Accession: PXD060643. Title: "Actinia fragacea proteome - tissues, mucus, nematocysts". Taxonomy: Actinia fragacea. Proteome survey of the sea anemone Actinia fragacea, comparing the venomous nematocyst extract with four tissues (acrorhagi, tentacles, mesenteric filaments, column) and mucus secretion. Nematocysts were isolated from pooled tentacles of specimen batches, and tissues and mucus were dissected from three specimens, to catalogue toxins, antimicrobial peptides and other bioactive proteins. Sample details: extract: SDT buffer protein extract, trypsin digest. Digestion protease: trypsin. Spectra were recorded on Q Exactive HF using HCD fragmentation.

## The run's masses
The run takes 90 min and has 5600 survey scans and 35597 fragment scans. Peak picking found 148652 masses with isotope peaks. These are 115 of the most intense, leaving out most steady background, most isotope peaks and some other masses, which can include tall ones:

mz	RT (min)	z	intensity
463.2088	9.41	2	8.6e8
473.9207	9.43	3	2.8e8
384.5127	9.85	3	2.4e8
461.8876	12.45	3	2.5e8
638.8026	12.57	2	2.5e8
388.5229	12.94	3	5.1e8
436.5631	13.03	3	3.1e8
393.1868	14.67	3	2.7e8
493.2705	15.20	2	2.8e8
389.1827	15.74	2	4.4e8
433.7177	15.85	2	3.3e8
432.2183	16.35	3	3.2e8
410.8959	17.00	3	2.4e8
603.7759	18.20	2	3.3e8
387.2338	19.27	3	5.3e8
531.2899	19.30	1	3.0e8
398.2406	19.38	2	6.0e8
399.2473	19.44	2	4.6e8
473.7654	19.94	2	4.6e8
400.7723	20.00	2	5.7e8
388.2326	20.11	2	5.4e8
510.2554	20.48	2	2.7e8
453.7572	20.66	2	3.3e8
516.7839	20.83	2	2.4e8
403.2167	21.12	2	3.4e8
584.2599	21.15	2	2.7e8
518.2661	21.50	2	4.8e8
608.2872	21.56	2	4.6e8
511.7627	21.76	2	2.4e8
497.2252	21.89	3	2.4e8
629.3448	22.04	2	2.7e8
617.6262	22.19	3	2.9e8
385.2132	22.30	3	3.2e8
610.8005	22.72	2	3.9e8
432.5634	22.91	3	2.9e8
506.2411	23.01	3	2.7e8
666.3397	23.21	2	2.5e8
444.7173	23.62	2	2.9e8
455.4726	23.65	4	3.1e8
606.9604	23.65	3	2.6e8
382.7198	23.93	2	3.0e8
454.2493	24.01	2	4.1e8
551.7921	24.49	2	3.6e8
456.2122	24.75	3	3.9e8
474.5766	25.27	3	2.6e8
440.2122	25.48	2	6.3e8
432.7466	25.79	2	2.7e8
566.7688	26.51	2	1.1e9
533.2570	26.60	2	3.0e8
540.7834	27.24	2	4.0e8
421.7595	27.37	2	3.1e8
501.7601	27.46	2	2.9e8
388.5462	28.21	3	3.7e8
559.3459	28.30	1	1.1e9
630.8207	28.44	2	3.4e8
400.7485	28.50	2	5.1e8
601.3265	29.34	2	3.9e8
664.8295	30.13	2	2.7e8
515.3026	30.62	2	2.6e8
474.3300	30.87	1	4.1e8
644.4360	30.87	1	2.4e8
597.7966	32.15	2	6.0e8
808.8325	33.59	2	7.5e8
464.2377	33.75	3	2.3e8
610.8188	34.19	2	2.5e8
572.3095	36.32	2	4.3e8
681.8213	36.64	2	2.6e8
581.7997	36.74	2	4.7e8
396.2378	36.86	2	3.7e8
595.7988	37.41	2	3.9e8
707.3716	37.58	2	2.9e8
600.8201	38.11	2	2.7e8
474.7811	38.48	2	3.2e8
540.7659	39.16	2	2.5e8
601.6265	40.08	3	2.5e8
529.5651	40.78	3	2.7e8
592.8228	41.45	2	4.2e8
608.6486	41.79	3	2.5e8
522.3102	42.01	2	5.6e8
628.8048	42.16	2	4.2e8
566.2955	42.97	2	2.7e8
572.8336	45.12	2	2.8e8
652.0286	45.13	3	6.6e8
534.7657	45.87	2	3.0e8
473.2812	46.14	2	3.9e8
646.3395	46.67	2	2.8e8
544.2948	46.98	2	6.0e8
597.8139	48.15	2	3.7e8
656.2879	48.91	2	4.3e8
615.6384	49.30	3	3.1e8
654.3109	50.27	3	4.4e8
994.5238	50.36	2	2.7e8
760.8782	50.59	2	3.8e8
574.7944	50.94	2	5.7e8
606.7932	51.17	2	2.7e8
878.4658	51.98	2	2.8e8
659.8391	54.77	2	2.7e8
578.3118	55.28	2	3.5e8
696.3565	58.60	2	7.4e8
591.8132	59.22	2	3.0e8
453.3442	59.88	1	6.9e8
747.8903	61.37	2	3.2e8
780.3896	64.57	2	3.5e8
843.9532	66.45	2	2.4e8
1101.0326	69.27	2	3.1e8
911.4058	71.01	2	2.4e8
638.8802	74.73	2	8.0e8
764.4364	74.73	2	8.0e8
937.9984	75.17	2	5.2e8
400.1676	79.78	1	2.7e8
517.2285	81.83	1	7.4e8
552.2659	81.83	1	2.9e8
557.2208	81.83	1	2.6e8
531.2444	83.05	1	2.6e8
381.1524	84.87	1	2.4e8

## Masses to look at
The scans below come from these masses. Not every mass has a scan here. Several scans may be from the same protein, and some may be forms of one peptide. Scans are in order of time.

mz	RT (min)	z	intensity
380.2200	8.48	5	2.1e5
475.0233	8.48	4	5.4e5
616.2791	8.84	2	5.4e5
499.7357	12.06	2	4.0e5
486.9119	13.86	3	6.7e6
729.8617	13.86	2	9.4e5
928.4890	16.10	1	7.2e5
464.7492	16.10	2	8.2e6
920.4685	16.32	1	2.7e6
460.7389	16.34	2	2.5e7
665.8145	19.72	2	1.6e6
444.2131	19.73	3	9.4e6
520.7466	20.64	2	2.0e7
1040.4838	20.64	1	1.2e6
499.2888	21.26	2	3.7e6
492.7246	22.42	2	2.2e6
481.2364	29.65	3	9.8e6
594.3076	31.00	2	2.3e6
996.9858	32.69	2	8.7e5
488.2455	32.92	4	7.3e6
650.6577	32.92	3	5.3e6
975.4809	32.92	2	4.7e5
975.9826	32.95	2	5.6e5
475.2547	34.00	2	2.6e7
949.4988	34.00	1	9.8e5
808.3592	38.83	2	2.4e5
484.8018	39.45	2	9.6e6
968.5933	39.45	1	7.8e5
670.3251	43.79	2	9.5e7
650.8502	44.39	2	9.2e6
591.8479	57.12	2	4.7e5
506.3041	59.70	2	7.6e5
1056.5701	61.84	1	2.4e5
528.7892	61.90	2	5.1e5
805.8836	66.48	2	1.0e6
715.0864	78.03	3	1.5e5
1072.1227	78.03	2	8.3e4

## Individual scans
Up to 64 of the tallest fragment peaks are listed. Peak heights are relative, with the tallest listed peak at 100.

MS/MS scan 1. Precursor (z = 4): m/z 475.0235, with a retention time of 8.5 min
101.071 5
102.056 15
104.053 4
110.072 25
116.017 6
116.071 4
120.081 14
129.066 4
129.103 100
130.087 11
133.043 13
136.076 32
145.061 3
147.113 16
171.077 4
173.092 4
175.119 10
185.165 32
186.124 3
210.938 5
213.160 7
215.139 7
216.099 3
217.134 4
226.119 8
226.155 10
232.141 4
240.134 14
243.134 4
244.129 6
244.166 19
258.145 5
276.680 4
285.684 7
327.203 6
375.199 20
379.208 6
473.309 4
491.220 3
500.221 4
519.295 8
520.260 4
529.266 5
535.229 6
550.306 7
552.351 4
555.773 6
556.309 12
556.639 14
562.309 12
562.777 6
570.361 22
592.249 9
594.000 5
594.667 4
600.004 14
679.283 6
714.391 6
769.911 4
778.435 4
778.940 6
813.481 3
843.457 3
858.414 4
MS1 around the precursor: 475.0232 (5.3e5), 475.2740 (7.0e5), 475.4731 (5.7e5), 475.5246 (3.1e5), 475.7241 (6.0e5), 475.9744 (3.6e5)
Leading candidate: VIEKEKEEVDKPTKPK
Estimated confidence: near certain
Not ruled out: n/a
From: Protein dpy-30 homolog (LOC116301309, A0A6P8II37, Actinia tenebrosa)
Interpreted peaks: 102.056 immonium E | 129.103 y1-H2O+ | 130.087 y1-NH3+ | 147.113 y1+ | 185.165 a2+ | 213.160 b2+ | 226.155 y2-H2O+ | 244.166 y2+ | 276.680 y5-H2O++ | 285.684 y5++ | 327.203 int(KPT) | 473.309 y4+ | 519.295 y13+++ | 552.351 y5-H2O+ | 562.309 y14+++ | 570.361 y5+ | 600.004 y15+++ | 714.391 y12++ | 778.435 y13++ | 778.940 y13++ isotope | 813.481 y7+

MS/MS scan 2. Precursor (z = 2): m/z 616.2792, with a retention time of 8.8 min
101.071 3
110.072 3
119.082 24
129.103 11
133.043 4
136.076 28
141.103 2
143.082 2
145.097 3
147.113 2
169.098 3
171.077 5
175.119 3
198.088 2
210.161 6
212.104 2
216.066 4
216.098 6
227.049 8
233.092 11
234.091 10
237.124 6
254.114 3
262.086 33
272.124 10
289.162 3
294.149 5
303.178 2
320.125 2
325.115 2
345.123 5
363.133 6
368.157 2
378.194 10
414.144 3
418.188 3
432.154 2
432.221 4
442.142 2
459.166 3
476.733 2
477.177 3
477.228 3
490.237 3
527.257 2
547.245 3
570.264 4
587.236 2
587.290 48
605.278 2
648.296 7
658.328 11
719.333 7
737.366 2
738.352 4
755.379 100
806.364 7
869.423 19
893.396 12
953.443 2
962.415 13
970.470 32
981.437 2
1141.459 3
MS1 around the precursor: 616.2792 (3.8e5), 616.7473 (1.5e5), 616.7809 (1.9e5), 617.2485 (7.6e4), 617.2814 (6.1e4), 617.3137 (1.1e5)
Leading candidate: TC[+57.0215]TNPAP[+15.9949]ANGGR
Estimated confidence: toss-up
Not ruled out: n/a
From: Uncharacterized protein LOC116292757 (LOC116292757, A0A6P8HHW8, Actinia tenebrosa), if the peptide is right
Interpreted peaks: 133.043 immonium C(cam) | 141.103 int(PA-CO) | 169.098 int(PA) | 175.119 y1+ | 198.088 int(TN-H2O) | 212.104 int(NP) | 216.098 int(TN) | 234.091 a2+ | 262.086 b2+ | 289.162 y3+ | 294.149 y6++ | 345.123 b3-H2O+ | 363.133 b3+ | 378.194 y8++ | 459.166 b4-H2O+ | 476.733 y10-H2O++ | 477.177 b4+ | 477.228 y10-NH3++ | 570.264 y6-NH3+ | 587.290 y6+ | 658.328 y7+ | 738.352 y8-NH3+ | 755.379 y8+ | 869.423 y9+ | 953.443 y10-NH3+ | 970.470 y10+

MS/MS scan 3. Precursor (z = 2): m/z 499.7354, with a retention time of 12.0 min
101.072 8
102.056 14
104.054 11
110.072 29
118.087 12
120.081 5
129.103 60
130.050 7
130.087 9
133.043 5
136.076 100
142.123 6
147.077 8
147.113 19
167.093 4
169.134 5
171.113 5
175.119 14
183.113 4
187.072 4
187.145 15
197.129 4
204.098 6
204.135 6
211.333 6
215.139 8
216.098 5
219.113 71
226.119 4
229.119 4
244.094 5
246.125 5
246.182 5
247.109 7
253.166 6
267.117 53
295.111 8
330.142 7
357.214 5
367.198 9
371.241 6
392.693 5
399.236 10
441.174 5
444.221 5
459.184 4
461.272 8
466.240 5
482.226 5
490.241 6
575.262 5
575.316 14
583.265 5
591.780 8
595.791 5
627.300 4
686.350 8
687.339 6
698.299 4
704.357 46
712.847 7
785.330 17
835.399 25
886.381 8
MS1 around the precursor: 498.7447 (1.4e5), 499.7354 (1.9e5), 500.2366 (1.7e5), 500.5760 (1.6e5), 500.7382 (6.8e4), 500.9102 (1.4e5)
Leading candidate: YMENSQVK
Estimated confidence: near certain
Not ruled out: n/a
From: Lactadherin-like (LOC116301301, A0A6P8IH71, Actinia tenebrosa)
Interpreted peaks: 101.072 immonium Q | 102.056 immonium E | 104.054 immonium M | 129.103 y1-H2O+ | 130.087 y1-NH3+ | 136.076 immonium Y | 147.113 y1+ | 216.098 int(SQ) | 244.094 int(EN) | 246.182 y2+ | 267.117 a2+ | 295.111 b2+ | 330.142 int(NSQ) | 357.214 y3-NH3+ | 459.184 int(ENSQ) | 461.272 y4+ | 575.316 y5+ | 686.350 y6-H2O+ | 687.339 y6-NH3+ | 704.357 y6+ | 835.399 y7+

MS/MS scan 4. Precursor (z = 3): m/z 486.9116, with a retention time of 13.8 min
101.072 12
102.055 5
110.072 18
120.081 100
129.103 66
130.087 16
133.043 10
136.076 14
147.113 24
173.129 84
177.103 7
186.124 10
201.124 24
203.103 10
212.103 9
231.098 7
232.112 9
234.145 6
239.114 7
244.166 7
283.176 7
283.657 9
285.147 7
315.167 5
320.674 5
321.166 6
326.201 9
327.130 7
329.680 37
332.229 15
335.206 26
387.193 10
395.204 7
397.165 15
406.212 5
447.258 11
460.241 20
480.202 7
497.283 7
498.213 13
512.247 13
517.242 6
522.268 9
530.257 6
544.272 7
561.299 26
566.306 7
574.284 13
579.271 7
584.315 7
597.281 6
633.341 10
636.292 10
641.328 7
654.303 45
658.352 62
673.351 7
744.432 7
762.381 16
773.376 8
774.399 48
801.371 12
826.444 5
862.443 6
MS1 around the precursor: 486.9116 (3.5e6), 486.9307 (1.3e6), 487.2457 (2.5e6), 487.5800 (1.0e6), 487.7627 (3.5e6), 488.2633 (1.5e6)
Leading candidate: C[+57.0215]VHTVGFPNDGKK
Estimated confidence: near certain
Not ruled out: n/a
From: phosphoenolpyruvate carboxykinase (GTP) (LOC116303070, A0A6P8IMW7, Actinia tenebrosa)
Interpreted peaks: 110.072 immonium H | 120.081 immonium F | 129.103 y1-H2O+ | 130.087 y1-NH3+ | 133.043 a1+ | 147.113 y1+ | 173.129 int(TV-CO) | 186.124 int(GK) | 201.124 int(TV) | 212.103 int(PN) | 232.112 a2+ | 239.114 int(HT) | 320.674 y6-H2O++ | 321.166 y6-NH3++ | 327.130 int(PND) | 329.680 y6++ | 332.229 y3+ | 395.204 int(HTVG) | 397.165 b3+ | 447.258 y4+ | 480.202 b4-H2O+ | 498.213 b4+ | 512.247 int(PNDGK) | 544.272 y5-NH3+ | 561.299 y5+ | 579.271 b5-H2O+ | 597.281 b5+ | 636.292 b6-H2O+ | 641.328 y6-NH3+ | 654.303 b6+ | 658.352 y6+ | 773.376 a7+ | 801.371 b7+ | 862.443 y8+

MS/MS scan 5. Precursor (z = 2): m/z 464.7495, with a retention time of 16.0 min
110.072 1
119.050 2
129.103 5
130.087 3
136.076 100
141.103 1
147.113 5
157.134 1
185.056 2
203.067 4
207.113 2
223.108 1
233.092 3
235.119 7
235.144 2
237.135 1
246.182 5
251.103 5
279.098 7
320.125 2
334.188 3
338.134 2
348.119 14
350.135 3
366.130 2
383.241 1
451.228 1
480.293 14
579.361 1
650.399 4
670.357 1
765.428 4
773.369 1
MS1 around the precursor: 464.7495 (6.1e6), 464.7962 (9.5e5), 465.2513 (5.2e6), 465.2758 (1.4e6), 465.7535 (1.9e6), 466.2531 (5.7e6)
Leading candidate: YDAVPHVK
Estimated confidence: near certain
Not ruled out: n/a
From: phosphoenolpyruvate carboxykinase (GTP) (LOC116303070, A0A6P8IMW7, Actinia tenebrosa)
Interpreted peaks: 110.072 immonium H | 129.103 y1-H2O+ | 130.087 y1-NH3+ | 136.076 immonium Y | 147.113 y1+ | 235.119 int(PH) | 237.135 int(HV) | 246.182 y2+ | 251.103 a2+ | 279.098 b2+ | 334.188 int(VPH) | 350.135 b3+ | 383.241 y3+ | 480.293 y4+ | 579.361 y5+ | 650.399 y6+ | 765.428 y7+

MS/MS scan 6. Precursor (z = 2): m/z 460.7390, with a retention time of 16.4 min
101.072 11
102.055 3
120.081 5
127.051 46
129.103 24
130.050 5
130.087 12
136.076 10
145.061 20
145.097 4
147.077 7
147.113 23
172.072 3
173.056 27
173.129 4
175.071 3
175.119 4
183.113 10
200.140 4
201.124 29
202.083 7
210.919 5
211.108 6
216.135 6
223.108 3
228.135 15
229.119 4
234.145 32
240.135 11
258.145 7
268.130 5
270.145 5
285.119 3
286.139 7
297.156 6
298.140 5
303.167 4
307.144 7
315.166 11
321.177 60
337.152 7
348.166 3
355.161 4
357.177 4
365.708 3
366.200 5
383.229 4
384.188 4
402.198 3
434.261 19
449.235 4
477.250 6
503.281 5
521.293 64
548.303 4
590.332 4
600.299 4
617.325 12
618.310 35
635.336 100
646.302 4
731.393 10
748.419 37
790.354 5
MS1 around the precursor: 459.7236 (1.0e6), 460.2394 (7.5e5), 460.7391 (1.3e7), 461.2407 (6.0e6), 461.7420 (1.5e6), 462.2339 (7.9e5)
Leading candidate: GDLNSLSSK
Estimated confidence: near certain
Not ruled out: n/a
From: phosphoenolpyruvate carboxykinase (GTP) (LOC116303070, A0A6P8IMW7, Actinia tenebrosa)
Interpreted peaks: 129.103 y1-H2O+ | 130.087 y1-NH3+ | 145.061 a2+ | 147.077 int(SS-CO) | 147.113 y1+ | 173.056 b2+ | 173.129 int(SL-CO) | 175.071 int(SS) | 183.113 int(SL-H2O) | 200.140 int(LN-CO) | 201.124 int(SL) | 202.083 int(NS) | 216.135 y2-H2O+ | 228.135 int(LN) | 229.119 int(DL) | 234.145 y2+ | 258.145 a3+ | 268.130 b3-H2O+ | 286.139 b3+ | 297.156 int(LNS-H2O) | 303.167 y3-H2O+ | 315.166 int(LNS) | 321.177 y3+ | 365.708 y7-H2O++ | 366.200 y7-NH3++ | 402.198 int(NSLS) | 434.261 y4+ | 503.281 y5-H2O+ | 521.293 y5+ | 600.299 b6+ | 617.325 y6-H2O+ | 618.310 y6-NH3+ | 635.336 y6+ | 731.393 y7-NH3+ | 748.419 y7+

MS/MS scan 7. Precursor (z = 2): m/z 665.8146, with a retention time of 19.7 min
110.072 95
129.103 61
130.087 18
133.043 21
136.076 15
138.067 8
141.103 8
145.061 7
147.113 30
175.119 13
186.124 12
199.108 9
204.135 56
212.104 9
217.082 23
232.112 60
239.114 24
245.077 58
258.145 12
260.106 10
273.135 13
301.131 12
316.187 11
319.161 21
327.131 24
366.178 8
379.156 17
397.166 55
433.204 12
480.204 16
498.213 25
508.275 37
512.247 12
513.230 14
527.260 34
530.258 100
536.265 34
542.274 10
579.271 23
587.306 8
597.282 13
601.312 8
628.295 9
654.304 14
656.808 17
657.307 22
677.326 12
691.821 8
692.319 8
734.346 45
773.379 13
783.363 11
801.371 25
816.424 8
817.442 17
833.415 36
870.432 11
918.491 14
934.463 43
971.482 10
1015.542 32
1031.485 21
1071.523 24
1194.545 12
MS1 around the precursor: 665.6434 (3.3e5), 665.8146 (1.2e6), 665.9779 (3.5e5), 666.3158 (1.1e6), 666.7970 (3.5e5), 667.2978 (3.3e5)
Compared with scan 4, the neutral mass is about 128.10 Da lighter. The peaks in common include that scan's b3+, b4+, b5+, b6+, b7+ and y1+. Moved by the same mass: that scan's y3+ to 204.135 (y2+ here), y4+ to 319.161 (y3+ here), y5+ to 433.204 (y4+ here), y6+ to 530.258 (y5+ here), y8+ to 734.346 (y7+ here).
Leading candidate: C[+57.0215]VHTVGFPNDGK
Estimated confidence: near certain
Not ruled out: n/a
From: phosphoenolpyruvate carboxykinase (GTP) (LOC116303070, A0A6P8IMW7, Actinia tenebrosa)
Interpreted peaks: 110.072 immonium H | 129.103 y1-H2O+ | 130.087 y1-NH3+ | 133.043 a1+ | 147.113 y1+ | 186.124 y2-H2O+ | 204.135 y2+ | 212.104 int(PN) | 232.112 a2+ | 239.114 int(HT) | 258.145 int(TVG) | 260.106 b2+ | 319.161 y3+ | 327.131 int(PND) | 379.156 b3-H2O+ | 397.166 b3+ | 433.204 y4+ | 480.204 b4-H2O+ | 498.213 b4+ | 512.247 y5-H2O+ | 513.230 y5-NH3+ | 527.260 y10-H2O++ | 530.258 y5+ | 536.265 y10++ | 579.271 b5-H2O+ | 597.282 b5+ | 654.304 b6+ | 656.808 precursor-H2O++ | 657.307 precursor-NH3++ | 677.326 y6+ | 734.346 y7+ | 773.379 a7+ | 783.363 b7-H2O+ | 801.371 b7+ | 833.415 y8+ | 934.463 y9+ | 1071.523 y10+

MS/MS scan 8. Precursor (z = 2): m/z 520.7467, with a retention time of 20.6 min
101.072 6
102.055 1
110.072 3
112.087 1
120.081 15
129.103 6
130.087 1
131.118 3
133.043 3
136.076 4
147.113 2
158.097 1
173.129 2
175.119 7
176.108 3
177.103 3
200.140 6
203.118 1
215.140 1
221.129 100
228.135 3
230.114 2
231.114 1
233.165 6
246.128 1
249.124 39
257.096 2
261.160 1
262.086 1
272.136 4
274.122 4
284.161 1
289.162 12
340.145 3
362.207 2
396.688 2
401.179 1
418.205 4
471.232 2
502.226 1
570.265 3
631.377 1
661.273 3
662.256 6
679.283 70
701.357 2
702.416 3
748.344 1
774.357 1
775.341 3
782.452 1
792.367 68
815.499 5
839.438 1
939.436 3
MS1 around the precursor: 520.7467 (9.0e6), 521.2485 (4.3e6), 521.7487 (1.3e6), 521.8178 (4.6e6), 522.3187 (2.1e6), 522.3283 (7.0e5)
Leading candidate: TFIC[+57.0215]TENR
Estimated confidence: near certain
Not ruled out: n/a
From: phosphoenolpyruvate carboxykinase (GTP) (LOC116303070, A0A6P8IMW7, Actinia tenebrosa)
Interpreted peaks: 102.055 immonium E | 112.087 immonium R-NH3 | 120.081 immonium F | 133.043 immonium C(cam) | 175.119 y1+ | 221.129 a2+ | 231.114 b2-H2O+ | 233.165 int(FI-CO) | 246.128 int(IC[+57.0215]-CO) | 249.124 b2+ | 261.160 int(FI) | 262.086 int(C[+57.0215]T) | 272.136 y2-NH3+ | 274.122 int(IC[+57.0215]) | 289.162 y2+ | 340.145 y5++ | 362.207 b3+ | 396.688 y6++ | 401.179 y3-NH3+ | 418.205 y3+ | 502.226 y4-NH3+ | 661.273 y5-H2O+ | 662.256 y5-NH3+ | 679.283 y5+ | 774.357 y6-H2O+ | 775.341 y6-NH3+ | 792.367 y6+ | 939.436 y7+

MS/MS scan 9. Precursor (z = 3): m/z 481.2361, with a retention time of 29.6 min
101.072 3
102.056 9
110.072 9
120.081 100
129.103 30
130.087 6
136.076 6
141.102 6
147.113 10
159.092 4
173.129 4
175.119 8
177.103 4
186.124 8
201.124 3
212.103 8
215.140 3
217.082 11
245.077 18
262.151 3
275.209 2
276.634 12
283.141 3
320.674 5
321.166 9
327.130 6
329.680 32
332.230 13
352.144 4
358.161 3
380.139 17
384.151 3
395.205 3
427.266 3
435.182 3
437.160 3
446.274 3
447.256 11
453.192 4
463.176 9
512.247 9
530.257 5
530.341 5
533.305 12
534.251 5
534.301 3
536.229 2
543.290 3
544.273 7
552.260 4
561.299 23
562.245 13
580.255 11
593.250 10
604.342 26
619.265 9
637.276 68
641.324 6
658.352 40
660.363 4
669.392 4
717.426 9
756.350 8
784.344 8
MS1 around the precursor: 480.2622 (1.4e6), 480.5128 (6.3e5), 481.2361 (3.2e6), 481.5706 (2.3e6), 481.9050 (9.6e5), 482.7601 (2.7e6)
Compared with scan 4, this peptide measures about 17.03 Da lighter. The peaks in common include that scan's y1+, y3+, y4+, y5+, y6+ and y6++. Shifted by that mass: scan 4's b3+ to 380.139, b5+ to 580.255, b6+ to 637.276, b7+ to 784.344.
Leading candidate: C[+39.9949]VHTVGFPNDGKK
Estimated confidence: likely
Not ruled out: n/a
From: phosphoenolpyruvate carboxykinase (GTP) (LOC116303070, A0A6P8IMW7, Actinia tenebrosa), if the peptide is right
Interpreted peaks: 110.072 immonium H | 120.081 immonium F | 129.103 y1-H2O+ | 130.087 y1-NH3+ | 147.113 y1+ | 173.129 int(TV-CO) | 186.124 int(GK) | 201.124 int(TV) | 212.103 int(PN) | 275.209 y2+ | 320.674 y6-H2O++ | 321.166 y6-NH3++ | 327.130 int(PND) | 329.680 y6++ | 332.230 y3+ | 352.144 a3+ | 380.139 b3+ | 384.151 int(PNDG) | 395.205 int(HTVG) | 447.256 y4+ | 463.176 b4-H2O+ | 512.247 int(PNDGK) | 543.290 y5-H2O+ | 544.273 y5-NH3+ | 552.260 a5+ | 561.299 y5+ | 562.245 b5-H2O+ | 580.255 b5+ | 619.265 b6-H2O+ | 637.276 b6+ | 641.324 y6-NH3+ | 658.352 y6+ | 756.350 a7+ | 784.344 b7+

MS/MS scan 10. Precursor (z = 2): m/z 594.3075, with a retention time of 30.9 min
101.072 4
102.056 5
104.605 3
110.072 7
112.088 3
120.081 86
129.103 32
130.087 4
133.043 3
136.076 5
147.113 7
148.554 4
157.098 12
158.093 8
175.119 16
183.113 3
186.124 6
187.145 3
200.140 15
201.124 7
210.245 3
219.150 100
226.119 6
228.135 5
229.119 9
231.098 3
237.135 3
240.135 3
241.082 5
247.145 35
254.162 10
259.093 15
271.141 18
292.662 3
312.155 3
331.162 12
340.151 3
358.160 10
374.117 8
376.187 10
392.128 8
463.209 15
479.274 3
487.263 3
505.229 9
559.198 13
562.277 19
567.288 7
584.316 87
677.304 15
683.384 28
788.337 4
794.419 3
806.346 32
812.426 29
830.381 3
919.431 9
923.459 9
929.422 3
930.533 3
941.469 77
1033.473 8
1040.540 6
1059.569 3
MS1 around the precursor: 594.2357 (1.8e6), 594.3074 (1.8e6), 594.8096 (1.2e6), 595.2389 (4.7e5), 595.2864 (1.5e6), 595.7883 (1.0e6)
Leading candidate: FVEEVPRPQS
Estimated confidence: near certain
Not ruled out: n/a
From: Collagen triple helix repeat-containing protein 1-like (LOC116307028, A0A6P8J4W7, Actinia tenebrosa)
Interpreted peaks: 101.072 immonium Q | 102.056 immonium E | 112.088 immonium R-NH3 | 120.081 immonium F | 201.124 int(VE-CO) | 219.150 a2+ | 226.119 int(PQ) | 229.119 int(VE) | 231.098 int(EE-CO) | 241.082 int(EE-H2O) | 247.145 b2+ | 254.162 int(PR) | 259.093 int(EE) | 292.662 y5++ | 331.162 y3+ | 340.151 int(VEE-H2O) | 358.160 int(VEE) | 376.187 b3+ | 479.274 int(PRPQ) | 487.263 y4+ | 505.229 b4+ | 567.288 y5-NH3+ | 584.316 y5+ | 683.384 y6+ | 794.419 y7-H2O+ | 812.426 y7+ | 923.459 y8-H2O+ | 941.469 y8+ | 1040.540 y9+

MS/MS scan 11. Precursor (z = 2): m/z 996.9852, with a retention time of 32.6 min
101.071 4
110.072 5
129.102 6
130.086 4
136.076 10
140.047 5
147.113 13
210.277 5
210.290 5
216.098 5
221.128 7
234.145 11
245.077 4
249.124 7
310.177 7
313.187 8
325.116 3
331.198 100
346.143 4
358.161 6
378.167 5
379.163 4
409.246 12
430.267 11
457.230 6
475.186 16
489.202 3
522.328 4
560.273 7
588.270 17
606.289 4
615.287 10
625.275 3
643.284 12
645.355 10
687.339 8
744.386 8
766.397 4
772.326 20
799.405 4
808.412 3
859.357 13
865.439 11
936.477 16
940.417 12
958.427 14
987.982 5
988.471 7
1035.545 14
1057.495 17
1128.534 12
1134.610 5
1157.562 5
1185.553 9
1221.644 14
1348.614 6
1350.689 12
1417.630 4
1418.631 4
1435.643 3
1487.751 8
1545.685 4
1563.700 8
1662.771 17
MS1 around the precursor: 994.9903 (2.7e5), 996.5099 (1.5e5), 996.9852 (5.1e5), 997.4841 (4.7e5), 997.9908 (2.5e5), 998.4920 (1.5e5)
Leading candidate: no reliable match

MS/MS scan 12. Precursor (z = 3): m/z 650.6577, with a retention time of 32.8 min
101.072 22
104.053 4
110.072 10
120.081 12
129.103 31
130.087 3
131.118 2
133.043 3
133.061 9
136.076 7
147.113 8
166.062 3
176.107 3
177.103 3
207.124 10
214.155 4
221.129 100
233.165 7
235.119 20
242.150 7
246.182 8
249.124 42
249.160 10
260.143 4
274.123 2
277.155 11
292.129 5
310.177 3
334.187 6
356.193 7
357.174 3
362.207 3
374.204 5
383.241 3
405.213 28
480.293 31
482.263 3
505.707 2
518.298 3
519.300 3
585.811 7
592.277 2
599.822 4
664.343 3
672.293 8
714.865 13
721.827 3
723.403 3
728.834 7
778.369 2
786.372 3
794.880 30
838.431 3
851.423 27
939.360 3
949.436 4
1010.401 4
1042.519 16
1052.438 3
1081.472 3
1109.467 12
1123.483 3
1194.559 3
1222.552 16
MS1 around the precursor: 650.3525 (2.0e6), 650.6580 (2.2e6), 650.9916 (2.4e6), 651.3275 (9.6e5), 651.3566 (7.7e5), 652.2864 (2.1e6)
Compared with scan 8, the neutral mass is about 909.47 Da heavier. The peaks in common include that scan's b2+ and b3+. Moved by the same mass, divided by the ion's charge: that scan's y5++ to 794.880 (y13++ here), y6++ to 851.423 (y14++ here).
Leading candidate: TFIC[+57.0215]TENRYDAVPHVK
Estimated confidence: near certain
Not ruled out: n/a
From: phosphoenolpyruvate carboxykinase (GTP) (LOC116303070, A0A6P8IMW7, Actinia tenebrosa)
Interpreted peaks: 110.072 immonium H | 120.081 immonium F | 129.103 y1-H2O+ | 130.087 y1-NH3+ | 133.043 immonium C(cam) | 136.076 immonium Y | 147.113 y1+ | 207.124 int(PH-CO) | 221.129 a2+ | 235.119 int(PH) | 246.182 y2+ | 249.124 b2+ | 274.123 int(IC[+57.0215]) | 334.187 int(VPH) | 362.207 b3+ | 383.241 y3+ | 480.293 y4+ | 599.822 y10++ | 664.343 y11++ | 714.865 y12++ | 786.372 y13-NH3++ | 794.880 y13++ | 851.423 y14++

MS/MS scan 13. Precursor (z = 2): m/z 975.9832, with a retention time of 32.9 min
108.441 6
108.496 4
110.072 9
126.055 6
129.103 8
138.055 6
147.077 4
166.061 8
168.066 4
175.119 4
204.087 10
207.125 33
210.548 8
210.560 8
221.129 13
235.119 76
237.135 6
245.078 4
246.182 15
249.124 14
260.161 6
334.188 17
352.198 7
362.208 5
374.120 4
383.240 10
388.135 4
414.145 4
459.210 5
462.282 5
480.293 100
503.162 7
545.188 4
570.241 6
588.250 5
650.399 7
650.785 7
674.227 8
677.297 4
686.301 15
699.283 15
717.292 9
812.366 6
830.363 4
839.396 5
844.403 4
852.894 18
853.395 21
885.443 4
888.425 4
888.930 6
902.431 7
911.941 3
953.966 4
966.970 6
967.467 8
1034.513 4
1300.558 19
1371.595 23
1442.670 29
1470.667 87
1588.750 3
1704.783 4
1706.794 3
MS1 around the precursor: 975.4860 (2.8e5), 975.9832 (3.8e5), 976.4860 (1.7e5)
Leading candidate: TFIC[+57.0215]TENRYDAVPHVK picked at isotope +1
Estimated confidence: near certain
Not ruled out: n/a
From: phosphoenolpyruvate carboxykinase (GTP) (LOC116303070, A0A6P8IMW7, Actinia tenebrosa)
Interpreted peaks: 110.072 immonium H | 129.103 y1-H2O+ | 207.125 int(PH-CO) | 221.129 a2+ | 235.119 int(PH) | 237.135 int(HV) | 246.182 y2+ | 249.124 b2+ | 334.188 int(VPH) | 362.208 b3+ | 383.240 y3+ | 462.282 y4-H2O+ | 480.293 y4+ | 650.399 y6+ | 650.785 b10++ | 677.297 b11-H2O++ | 686.301 b11++ | 852.894 b14++ | 853.395 b14++ isotope | 902.431 b15++ | 966.970 precursor-NH3++ | 967.467 precursor-NH3++ isotope | 1300.558 b10+ | 1371.595 b11+ | 1442.670 a12+ | 1470.667 b12+ | 1588.750 y13+ | 1704.783 b14+

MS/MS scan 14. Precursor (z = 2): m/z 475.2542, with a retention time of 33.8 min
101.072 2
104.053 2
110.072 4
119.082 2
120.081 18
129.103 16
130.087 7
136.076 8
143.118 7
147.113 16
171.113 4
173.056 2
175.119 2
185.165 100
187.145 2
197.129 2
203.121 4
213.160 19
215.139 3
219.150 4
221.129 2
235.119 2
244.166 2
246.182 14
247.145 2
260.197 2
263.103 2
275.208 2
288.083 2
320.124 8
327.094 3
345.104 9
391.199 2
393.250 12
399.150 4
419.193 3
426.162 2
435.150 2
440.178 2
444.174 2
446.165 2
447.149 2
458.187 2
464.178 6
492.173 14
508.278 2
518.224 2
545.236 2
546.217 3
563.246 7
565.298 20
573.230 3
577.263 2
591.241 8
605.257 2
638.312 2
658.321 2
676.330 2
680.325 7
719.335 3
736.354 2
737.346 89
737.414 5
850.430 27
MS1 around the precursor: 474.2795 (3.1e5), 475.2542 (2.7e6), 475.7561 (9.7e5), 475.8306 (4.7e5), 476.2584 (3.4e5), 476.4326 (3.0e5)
Leading candidate: VLGDGDFVK
Estimated confidence: near certain
Not ruled out: n/a
From: phosphoenolpyruvate carboxykinase (GTP) (LOC116303070, A0A6P8IMW7, Actinia tenebrosa)
Interpreted peaks: 120.081 immonium F | 129.103 y1-H2O+ | 130.087 y1-NH3+ | 143.118 int(LG-CO) | 147.113 y1+ | 171.113 int(LG) | 173.056 int(GD) | 185.165 a2+ | 213.160 b2+ | 219.150 int(FV-CO) | 246.182 y2+ | 247.145 int(FV) | 263.103 int(DF) | 288.083 int(DGD) | 320.124 int(GDF) | 345.104 int(GDGD) | 393.250 y3+ | 419.193 int(GDFV) | 435.150 int(DGDF) | 508.278 y4+ | 565.298 y5+ | 680.325 y6+ | 719.335 y7-H2O+ | 737.346 y7+ | 850.430 y8+

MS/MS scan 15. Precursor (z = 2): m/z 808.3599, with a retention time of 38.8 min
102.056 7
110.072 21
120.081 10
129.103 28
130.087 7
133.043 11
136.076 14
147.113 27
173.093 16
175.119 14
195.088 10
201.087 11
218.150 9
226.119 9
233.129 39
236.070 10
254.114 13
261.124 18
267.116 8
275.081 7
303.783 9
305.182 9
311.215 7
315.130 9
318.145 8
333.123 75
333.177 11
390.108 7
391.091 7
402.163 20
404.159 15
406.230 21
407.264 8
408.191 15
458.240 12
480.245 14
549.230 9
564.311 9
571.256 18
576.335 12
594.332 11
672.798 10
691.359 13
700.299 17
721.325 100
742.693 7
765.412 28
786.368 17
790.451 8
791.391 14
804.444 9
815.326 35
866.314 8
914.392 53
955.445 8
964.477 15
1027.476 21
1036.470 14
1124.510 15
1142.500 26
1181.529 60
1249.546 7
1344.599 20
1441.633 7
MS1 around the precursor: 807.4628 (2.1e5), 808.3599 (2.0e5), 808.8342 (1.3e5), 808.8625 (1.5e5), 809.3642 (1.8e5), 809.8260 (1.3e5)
Leading candidate: no confident match

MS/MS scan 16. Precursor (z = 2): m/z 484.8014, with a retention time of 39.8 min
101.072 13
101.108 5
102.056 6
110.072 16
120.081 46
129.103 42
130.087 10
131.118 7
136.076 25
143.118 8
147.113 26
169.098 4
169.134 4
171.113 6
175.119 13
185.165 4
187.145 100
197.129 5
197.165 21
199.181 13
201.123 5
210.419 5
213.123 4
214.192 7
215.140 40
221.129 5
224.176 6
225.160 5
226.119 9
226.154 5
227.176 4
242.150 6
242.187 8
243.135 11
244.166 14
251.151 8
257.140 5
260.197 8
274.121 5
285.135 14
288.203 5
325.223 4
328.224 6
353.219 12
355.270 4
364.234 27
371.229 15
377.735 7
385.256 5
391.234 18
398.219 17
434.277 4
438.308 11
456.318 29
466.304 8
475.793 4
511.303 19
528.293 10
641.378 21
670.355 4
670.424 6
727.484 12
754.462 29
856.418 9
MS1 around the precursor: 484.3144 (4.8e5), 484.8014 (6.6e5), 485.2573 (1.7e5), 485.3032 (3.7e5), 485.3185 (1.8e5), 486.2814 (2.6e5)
Leading candidate: TLILHFPK
Estimated confidence: near certain
Not ruled out: n/a
From: phosphoenolpyruvate carboxykinase (GTP) (LOC116303070, A0A6P8IMW7, Actinia tenebrosa)
Interpreted peaks: 101.108 immonium K | 110.072 immonium H | 120.081 immonium F | 129.103 y1-H2O+ | 130.087 y1-NH3+ | 147.113 y1+ | 187.145 a2+ | 197.129 b2-H2O+ | 199.181 int(LI-CO) | 215.140 b2+ | 226.154 y2-H2O+ | 227.176 int(LI) | 244.166 y2+ | 251.151 int(LH) | 257.140 int(HF-CO) | 285.135 int(HF) | 328.224 b3+ | 364.234 int(ILH) | 377.735 y6++ | 391.234 y3+ | 398.219 int(LHF) | 434.277 y7++ | 475.793 precursor-H2O++ | 511.303 int(ILHF) | 528.293 y4+ | 641.378 y5+ | 754.462 y6+

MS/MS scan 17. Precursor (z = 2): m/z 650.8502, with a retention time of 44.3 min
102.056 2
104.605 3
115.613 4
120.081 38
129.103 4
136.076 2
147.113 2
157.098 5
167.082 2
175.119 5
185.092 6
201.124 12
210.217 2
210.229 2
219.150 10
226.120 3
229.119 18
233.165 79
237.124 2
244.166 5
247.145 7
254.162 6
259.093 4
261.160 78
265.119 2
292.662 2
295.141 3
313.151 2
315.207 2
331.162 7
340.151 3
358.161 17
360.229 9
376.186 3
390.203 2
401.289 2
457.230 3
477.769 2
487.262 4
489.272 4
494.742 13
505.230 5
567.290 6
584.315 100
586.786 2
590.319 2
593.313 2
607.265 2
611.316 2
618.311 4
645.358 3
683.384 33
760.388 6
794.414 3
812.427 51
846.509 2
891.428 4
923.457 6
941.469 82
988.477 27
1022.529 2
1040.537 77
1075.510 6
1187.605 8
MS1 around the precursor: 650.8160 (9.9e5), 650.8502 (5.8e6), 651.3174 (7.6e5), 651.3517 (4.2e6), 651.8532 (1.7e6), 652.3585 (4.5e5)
Against scan 10, this peptide measures about 113.09 Da heavier. Recurring here: that scan's y3+, y4+, y5+, y5++, y6+, y7+, y8+ and y9+. Shifted by that mass: that scan's b2+ to 360.229 (b3+ here), b3+ to 489.272 (b4+ here), b4+ to 618.311 (b5+ here).
Leading candidate: LFVEEVPRPQS
Estimated confidence: near certain
Not ruled out: n/a
From: Collagen triple helix repeat-containing protein 1-like (LOC116307028, A0A6P8J4W7, Actinia tenebrosa)
Interpreted peaks: 102.056 immonium E | 120.081 immonium F | 201.124 int(VE-CO) | 219.150 int(FV-CO) | 226.120 int(PQ) | 229.119 int(VE) | 233.165 a2+ | 247.145 int(FV) | 254.162 int(PR) | 259.093 int(EE) | 261.160 b2+ | 292.662 y5++ | 313.151 y3-H2O+ | 331.162 y3+ | 340.151 int(VEE-H2O) | 358.161 int(VEE) | 360.229 b3+ | 376.186 int(FVE) | 457.230 int(VEEV) | 487.262 y4+ | 489.272 b4+ | 505.230 int(FVEE) | 567.290 y5-NH3+ | 584.315 y5+ | 590.319 a5+ | 618.311 b5+ | 683.384 y6+ | 794.414 y7-H2O+ | 812.427 y7+ | 923.457 y8-H2O+ | 941.469 y8+ | 1022.529 y9-H2O+ | 1040.537 y9+ | 1187.605 y10+

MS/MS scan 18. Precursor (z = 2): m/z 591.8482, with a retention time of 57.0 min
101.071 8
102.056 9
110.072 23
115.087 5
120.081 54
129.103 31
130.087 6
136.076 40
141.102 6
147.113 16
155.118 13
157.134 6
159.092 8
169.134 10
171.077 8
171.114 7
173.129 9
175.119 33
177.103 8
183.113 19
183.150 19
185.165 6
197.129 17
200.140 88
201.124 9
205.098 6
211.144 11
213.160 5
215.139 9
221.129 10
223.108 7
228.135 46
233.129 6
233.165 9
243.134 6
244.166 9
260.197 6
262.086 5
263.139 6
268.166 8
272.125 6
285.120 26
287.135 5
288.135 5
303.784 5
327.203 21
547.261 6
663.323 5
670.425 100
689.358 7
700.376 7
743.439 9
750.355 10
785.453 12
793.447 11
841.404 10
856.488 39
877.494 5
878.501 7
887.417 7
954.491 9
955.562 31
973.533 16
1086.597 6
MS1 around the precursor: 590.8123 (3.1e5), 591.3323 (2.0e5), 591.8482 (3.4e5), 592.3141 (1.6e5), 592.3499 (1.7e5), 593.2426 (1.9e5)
Leading candidate: NLVADPLATLR
Estimated confidence: very likely
Not ruled out: n/a
From: Uncharacterized protein LOC116292757 (LOC116292757, A0A6P8HHW8, Actinia tenebrosa)
Interpreted peaks: 175.119 y1+ | 200.140 a2+ | 228.135 b2+ | 327.203 b3+ | 670.425 y6+ | 785.453 y7+ | 856.488 y8+ | 955.562 y9+

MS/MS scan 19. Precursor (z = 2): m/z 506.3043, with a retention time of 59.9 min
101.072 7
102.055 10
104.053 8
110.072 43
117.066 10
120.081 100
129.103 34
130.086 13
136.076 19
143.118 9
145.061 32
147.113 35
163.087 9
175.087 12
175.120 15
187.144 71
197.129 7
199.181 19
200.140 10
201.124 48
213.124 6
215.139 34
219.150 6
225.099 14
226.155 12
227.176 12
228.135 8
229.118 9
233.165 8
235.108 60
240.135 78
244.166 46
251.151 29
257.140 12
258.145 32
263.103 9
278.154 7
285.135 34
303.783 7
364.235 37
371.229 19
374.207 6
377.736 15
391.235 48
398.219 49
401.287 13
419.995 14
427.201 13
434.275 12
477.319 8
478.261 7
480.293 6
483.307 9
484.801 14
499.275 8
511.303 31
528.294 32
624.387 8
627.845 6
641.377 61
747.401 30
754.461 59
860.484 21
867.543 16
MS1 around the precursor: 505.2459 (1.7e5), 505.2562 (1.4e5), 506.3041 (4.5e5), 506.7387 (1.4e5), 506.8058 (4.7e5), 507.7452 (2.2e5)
Against scan 16, the neutral mass is about 43.01 Da heavier. Recurring here: scan 16's y1+, y2+, y3+, y4+, y5+, y6+, y6++ and y7++. Shifted by that mass: scan 16's b2+ to 258.145, b3+ to 371.229.
Leading candidate: [+43.0058]-TLILHFPK
Estimated confidence: very likely
Not ruled out: n/a
From: phosphoenolpyruvate carboxykinase (GTP) (LOC116303070, A0A6P8IMW7, Actinia tenebrosa)
Interpreted peaks: 110.072 immonium H | 117.066 a1+ | 120.081 immonium F | 129.103 y1-H2O+ | 130.086 y1-NH3+ | 145.061 b1+ | 147.113 y1+ | 199.181 int(LI-CO) | 226.155 y2-H2O+ | 227.176 int(LI) | 240.135 b2-H2O+ | 244.166 y2+ | 251.151 int(LH) | 257.140 int(HF-CO) | 258.145 b2+ | 285.135 int(HF) | 364.235 int(ILH) | 371.229 b3+ | 374.207 y3-NH3+ | 377.736 y6++ | 391.235 y3+ | 398.219 int(LHF) | 434.275 y7++ | 477.319 int(LILH) | 511.303 int(ILHF) | 528.294 y4+ | 641.377 y5+ | 754.461 y6+ | 867.543 y7+

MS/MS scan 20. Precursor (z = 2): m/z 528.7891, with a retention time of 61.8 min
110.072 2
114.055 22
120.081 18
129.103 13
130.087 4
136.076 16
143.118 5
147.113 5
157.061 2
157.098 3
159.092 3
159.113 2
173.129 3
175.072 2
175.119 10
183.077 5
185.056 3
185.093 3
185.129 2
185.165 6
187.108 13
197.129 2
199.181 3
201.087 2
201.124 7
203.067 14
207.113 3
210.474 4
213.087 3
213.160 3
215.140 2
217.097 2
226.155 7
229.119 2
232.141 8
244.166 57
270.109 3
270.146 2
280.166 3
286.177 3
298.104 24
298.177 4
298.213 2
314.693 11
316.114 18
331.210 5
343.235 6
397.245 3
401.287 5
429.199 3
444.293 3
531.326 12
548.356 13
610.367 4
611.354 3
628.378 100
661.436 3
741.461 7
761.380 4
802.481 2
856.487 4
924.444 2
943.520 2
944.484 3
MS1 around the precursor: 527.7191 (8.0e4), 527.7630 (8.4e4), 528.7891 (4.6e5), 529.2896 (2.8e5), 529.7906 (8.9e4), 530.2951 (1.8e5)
Leading candidate: [+42.0106]-ASDLPSLVGR
Estimated confidence: near certain
Not ruled out: n/a
From: Dehydrogenase/reductase SDR family member 1-like (LOC116306536, A0A6P8IZ65, Actinia tenebrosa)
Interpreted peaks: 114.055 b1+ | 129.103 int(VG-CO) | 157.098 int(VG) | 173.129 int(SL-CO) | 175.072 int(SD-CO) | 175.119 y1+ | 183.077 b2-H2O+ | 185.056 int(SD-H2O) | 185.093 int(PS) | 185.165 int(LV-CO) | 201.087 b2+ | 201.124 int(SL) | 203.067 int(SD) | 213.160 int(LV) | 229.119 int(DL) | 232.141 y2+ | 280.166 int(LPS-H2O) | 298.104 b3-H2O+ | 298.177 int(LPS) | 314.693 y6++ | 316.114 b3+ | 331.210 y3+ | 397.245 int(PSLV) | 429.199 b4+ | 444.293 y4+ | 531.326 y5+ | 610.367 y6-H2O+ | 611.354 y6-NH3+ | 628.378 y6+ | 741.461 y7+ | 856.487 y8+ | 943.520 y9+

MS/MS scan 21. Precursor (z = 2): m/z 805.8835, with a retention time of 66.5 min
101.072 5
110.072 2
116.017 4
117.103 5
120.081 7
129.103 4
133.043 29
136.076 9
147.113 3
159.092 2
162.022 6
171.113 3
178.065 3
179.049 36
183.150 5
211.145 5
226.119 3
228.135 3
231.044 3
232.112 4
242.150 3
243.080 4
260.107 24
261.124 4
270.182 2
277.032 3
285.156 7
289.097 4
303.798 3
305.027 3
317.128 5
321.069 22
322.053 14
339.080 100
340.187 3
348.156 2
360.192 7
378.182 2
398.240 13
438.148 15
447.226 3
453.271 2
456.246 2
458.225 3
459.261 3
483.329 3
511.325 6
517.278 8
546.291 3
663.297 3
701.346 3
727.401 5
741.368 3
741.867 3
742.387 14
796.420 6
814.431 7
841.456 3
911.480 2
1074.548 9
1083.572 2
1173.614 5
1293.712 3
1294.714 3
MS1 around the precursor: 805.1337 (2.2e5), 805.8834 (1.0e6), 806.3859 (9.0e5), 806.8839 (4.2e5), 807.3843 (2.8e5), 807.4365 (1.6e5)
Leading candidate: IGVQITDSPYVVC[+57.0215]C[+57.0215]
Estimated confidence: near certain
Not ruled out: n/a
From: phosphoenolpyruvate carboxykinase (GTP) (LOC116303070, A0A6P8IMW7, Actinia tenebrosa)
Interpreted peaks: 101.072 immonium Q | 133.043 immonium C(cam) | 136.076 immonium Y | 171.113 b2+ | 179.049 y1+ | 228.135 int(VQ) | 232.112 int(VC[+57.0215]-CO) | 242.150 int(QI) | 260.107 int(VC[+57.0215]) | 261.124 int(PY) | 270.182 b3+ | 285.156 int(GVQ) | 321.069 y2-H2O+ | 339.080 y2+ | 348.156 int(SPY) | 360.192 int(PYV) | 398.240 b4+ | 438.148 y3+ | 447.226 int(SPYV) | 458.225 int(QITD) | 459.261 int(PYVV) | 483.329 a5+ | 511.325 b5+ | 727.401 b7+ | 796.420 b8-H2O+ | 814.431 b8+ | 911.480 b9+ | 1074.548 b10+ | 1173.614 b11+

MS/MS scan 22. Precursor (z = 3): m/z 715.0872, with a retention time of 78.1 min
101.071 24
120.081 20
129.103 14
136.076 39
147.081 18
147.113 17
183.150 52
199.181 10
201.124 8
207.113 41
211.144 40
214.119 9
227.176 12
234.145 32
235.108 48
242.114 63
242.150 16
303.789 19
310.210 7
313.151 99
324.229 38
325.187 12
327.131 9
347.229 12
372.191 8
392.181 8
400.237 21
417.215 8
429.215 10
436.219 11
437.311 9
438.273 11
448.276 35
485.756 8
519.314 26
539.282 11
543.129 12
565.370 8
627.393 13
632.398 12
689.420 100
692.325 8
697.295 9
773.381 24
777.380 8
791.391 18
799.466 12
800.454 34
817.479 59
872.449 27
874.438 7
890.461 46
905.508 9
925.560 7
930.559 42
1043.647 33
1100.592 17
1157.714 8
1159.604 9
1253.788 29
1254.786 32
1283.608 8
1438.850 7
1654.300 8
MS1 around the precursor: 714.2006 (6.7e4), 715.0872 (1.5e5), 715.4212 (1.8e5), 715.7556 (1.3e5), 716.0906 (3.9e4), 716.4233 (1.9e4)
Leading candidate: AYLDQTVVPILLQGLATLSK
Estimated confidence: near certain
Not ruled out: n/a
From: Protein dpy-30 homolog (LOC116301309, A0A6P8II37, Actinia tenebrosa)
Interpreted peaks: 101.071 immonium Q | 129.103 y1-H2O+ | 136.076 immonium Y | 147.113 y1+ | 183.150 int(PI-CO) | 199.181 int(IL-CO) | 201.124 int(TV) | 207.113 a2+ | 211.144 int(PI) | 227.176 int(IL) | 234.145 y2+ | 235.108 b2+ | 242.150 int(LQ) | 310.210 int(VPI) | 324.229 int(PIL) | 347.229 y3+ | 392.181 int(YLD) | 400.237 y8-H2O++ | 437.311 int(PILL) | 448.276 y4+ | 519.314 y5+ | 565.370 int(PILLQ) | 627.393 y12++ | 632.398 y6+ | 689.420 y7+ | 692.325 b6+ | 773.381 b7-H2O+ | 791.391 b7+ | 799.466 y8-H2O+ | 800.454 y8-NH3+ | 817.479 y8+ | 872.449 b8-H2O+ | 890.461 b8+ | 930.559 y9+ | 1043.647 y10+ | 1100.592 b10+ | 1253.788 y12+ | 1254.786 y12+ isotope

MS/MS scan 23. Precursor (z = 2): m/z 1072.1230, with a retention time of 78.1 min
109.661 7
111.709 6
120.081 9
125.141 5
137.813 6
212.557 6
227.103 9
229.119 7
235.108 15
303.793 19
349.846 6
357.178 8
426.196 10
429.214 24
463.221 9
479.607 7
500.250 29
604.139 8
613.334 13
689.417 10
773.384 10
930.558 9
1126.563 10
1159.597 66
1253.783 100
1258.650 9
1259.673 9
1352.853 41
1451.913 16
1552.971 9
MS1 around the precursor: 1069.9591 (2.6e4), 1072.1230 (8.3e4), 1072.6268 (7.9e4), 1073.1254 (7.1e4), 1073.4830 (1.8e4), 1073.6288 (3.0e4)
The same neutral mass as scan 22, in a different charge state and at about the same time. The peaks in common include scan 22's b2+, y7+, y9+ and y12+.
Leading candidate: AYLDQTVVPILLQGLATLSK
Estimated confidence: very likely
Not ruled out: n/a
From: Protein dpy-30 homolog (LOC116301309, A0A6P8II37, Actinia tenebrosa)
Interpreted peaks: 229.119 int(LD) | 235.108 b2+ | 357.178 int(LDQ) | 463.221 b4+ | 689.417 y7+ | 773.384 b7-H2O+ | 930.558 y9+ | 1253.783 y12+ | 1352.853 y13+ | 1451.913 y14+ | 1552.971 y15+

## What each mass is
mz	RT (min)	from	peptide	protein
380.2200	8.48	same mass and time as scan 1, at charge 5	VIEKEKEEVDKPTKPK	Protein dpy-30 homolog (A0A6P8II37)
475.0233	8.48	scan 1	VIEKEKEEVDKPTKPK	Protein dpy-30 homolog (A0A6P8II37)
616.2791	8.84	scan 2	TC[+57.0215]TNPAP[+15.9949]ANGGR (only a guess)	Uncharacterized protein LOC116292757 (A0A6P8HHW8), if the peptide is right
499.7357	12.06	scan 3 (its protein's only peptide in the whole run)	YMENSQVK	Lactadherin-like (A0A6P8IH71) (rests on one peptide)
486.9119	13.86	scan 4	C[+57.0215]VHTVGFPNDGKK	phosphoenolpyruvate carboxykinase (GTP) (A0A6P8IMW7)
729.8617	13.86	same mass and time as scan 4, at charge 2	C[+57.0215]VHTVGFPNDGKK	phosphoenolpyruvate carboxykinase (GTP) (A0A6P8IMW7)
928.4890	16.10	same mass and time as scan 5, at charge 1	YDAVPHVK	phosphoenolpyruvate carboxykinase (GTP) (A0A6P8IMW7)
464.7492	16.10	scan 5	YDAVPHVK	phosphoenolpyruvate carboxykinase (GTP) (A0A6P8IMW7)
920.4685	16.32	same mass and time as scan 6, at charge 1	GDLNSLSSK	phosphoenolpyruvate carboxykinase (GTP) (A0A6P8IMW7)
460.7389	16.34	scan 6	GDLNSLSSK	phosphoenolpyruvate carboxykinase (GTP) (A0A6P8IMW7)
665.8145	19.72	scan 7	C[+57.0215]VHTVGFPNDGK	phosphoenolpyruvate carboxykinase (GTP) (A0A6P8IMW7)
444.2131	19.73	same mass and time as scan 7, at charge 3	C[+57.0215]VHTVGFPNDGK	phosphoenolpyruvate carboxykinase (GTP) (A0A6P8IMW7)
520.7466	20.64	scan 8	TFIC[+57.0215]TENR	phosphoenolpyruvate carboxykinase (GTP) (A0A6P8IMW7)
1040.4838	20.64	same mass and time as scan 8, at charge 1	TFIC[+57.0215]TENR	phosphoenolpyruvate carboxykinase (GTP) (A0A6P8IMW7)
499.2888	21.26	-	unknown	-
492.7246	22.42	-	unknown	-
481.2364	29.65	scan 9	C[+39.9949]VHTVGFPNDGKK (uncertain)	phosphoenolpyruvate carboxykinase (GTP) (A0A6P8IMW7), if the peptide is right
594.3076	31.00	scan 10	FVEEVPRPQS	Collagen triple helix repeat-containing protein 1-like (A0A6P8J4W7)
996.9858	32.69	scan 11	unknown	-
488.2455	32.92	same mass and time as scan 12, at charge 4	TFIC[+57.0215]TENRYDAVPHVK	phosphoenolpyruvate carboxykinase (GTP) (A0A6P8IMW7)
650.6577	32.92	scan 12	TFIC[+57.0215]TENRYDAVPHVK	phosphoenolpyruvate carboxykinase (GTP) (A0A6P8IMW7)
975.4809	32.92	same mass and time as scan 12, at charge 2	TFIC[+57.0215]TENRYDAVPHVK	phosphoenolpyruvate carboxykinase (GTP) (A0A6P8IMW7)
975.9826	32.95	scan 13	TFIC[+57.0215]TENRYDAVPHVK picked at isotope +1	phosphoenolpyruvate carboxykinase (GTP) (A0A6P8IMW7)
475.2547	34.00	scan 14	VLGDGDFVK	phosphoenolpyruvate carboxykinase (GTP) (A0A6P8IMW7)
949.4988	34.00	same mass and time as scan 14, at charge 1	VLGDGDFVK	phosphoenolpyruvate carboxykinase (GTP) (A0A6P8IMW7)
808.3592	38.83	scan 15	unknown	-
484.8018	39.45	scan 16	TLILHFPK	phosphoenolpyruvate carboxykinase (GTP) (A0A6P8IMW7)
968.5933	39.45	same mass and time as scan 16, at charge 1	TLILHFPK	phosphoenolpyruvate carboxykinase (GTP) (A0A6P8IMW7)
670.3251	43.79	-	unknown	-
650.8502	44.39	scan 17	LFVEEVPRPQS	Collagen triple helix repeat-containing protein 1-like (A0A6P8J4W7)
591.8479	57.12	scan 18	NLVADPLATLR	Uncharacterized protein LOC116292757 (A0A6P8HHW8)
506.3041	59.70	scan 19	[+43.0058]-TLILHFPK	phosphoenolpyruvate carboxykinase (GTP) (A0A6P8IMW7)
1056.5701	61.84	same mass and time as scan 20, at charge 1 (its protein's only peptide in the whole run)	[+42.0106]-ASDLPSLVGR	Dehydrogenase/reductase SDR family member 1-like (A0A6P8IZ65) (rests on one peptide)
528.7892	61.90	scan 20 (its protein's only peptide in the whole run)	[+42.0106]-ASDLPSLVGR	Dehydrogenase/reductase SDR family member 1-like (A0A6P8IZ65) (rests on one peptide)
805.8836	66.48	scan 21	IGVQITDSPYVVC[+57.0215]C[+57.0215]	phosphoenolpyruvate carboxykinase (GTP) (A0A6P8IMW7)
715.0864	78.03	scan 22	AYLDQTVVPILLQGLATLSK	Protein dpy-30 homolog (A0A6P8II37)
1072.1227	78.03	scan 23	AYLDQTVVPILLQGLATLSK	Protein dpy-30 homolog (A0A6P8II37)

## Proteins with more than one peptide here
- Scans 1, 22 and 23: 2 peptides of Protein dpy-30 homolog (LOC116301309, A0A6P8II37, Actinia tenebrosa). These scans cover residues 45-60 and 70-89 of its 115 residues.
- Scans 4, 5, 6, 7, 8, 12, 13, 14, 16, 19 and 21: 9 peptides of phosphoenolpyruvate carboxykinase (GTP) (LOC116303070, A0A6P8IMW7, Actinia tenebrosa). These scans cover residues 39-47, 113-128, 178-191, 205-226 and 240-247 of its 644 residues. Scan 9 may belong here too.
- Scans 10 and 17: 2 peptides of Collagen triple helix repeat-containing protein 1-like (LOC116307028, A0A6P8J4W7, Actinia tenebrosa). These scans cover residues 247-257 of its 257 residues.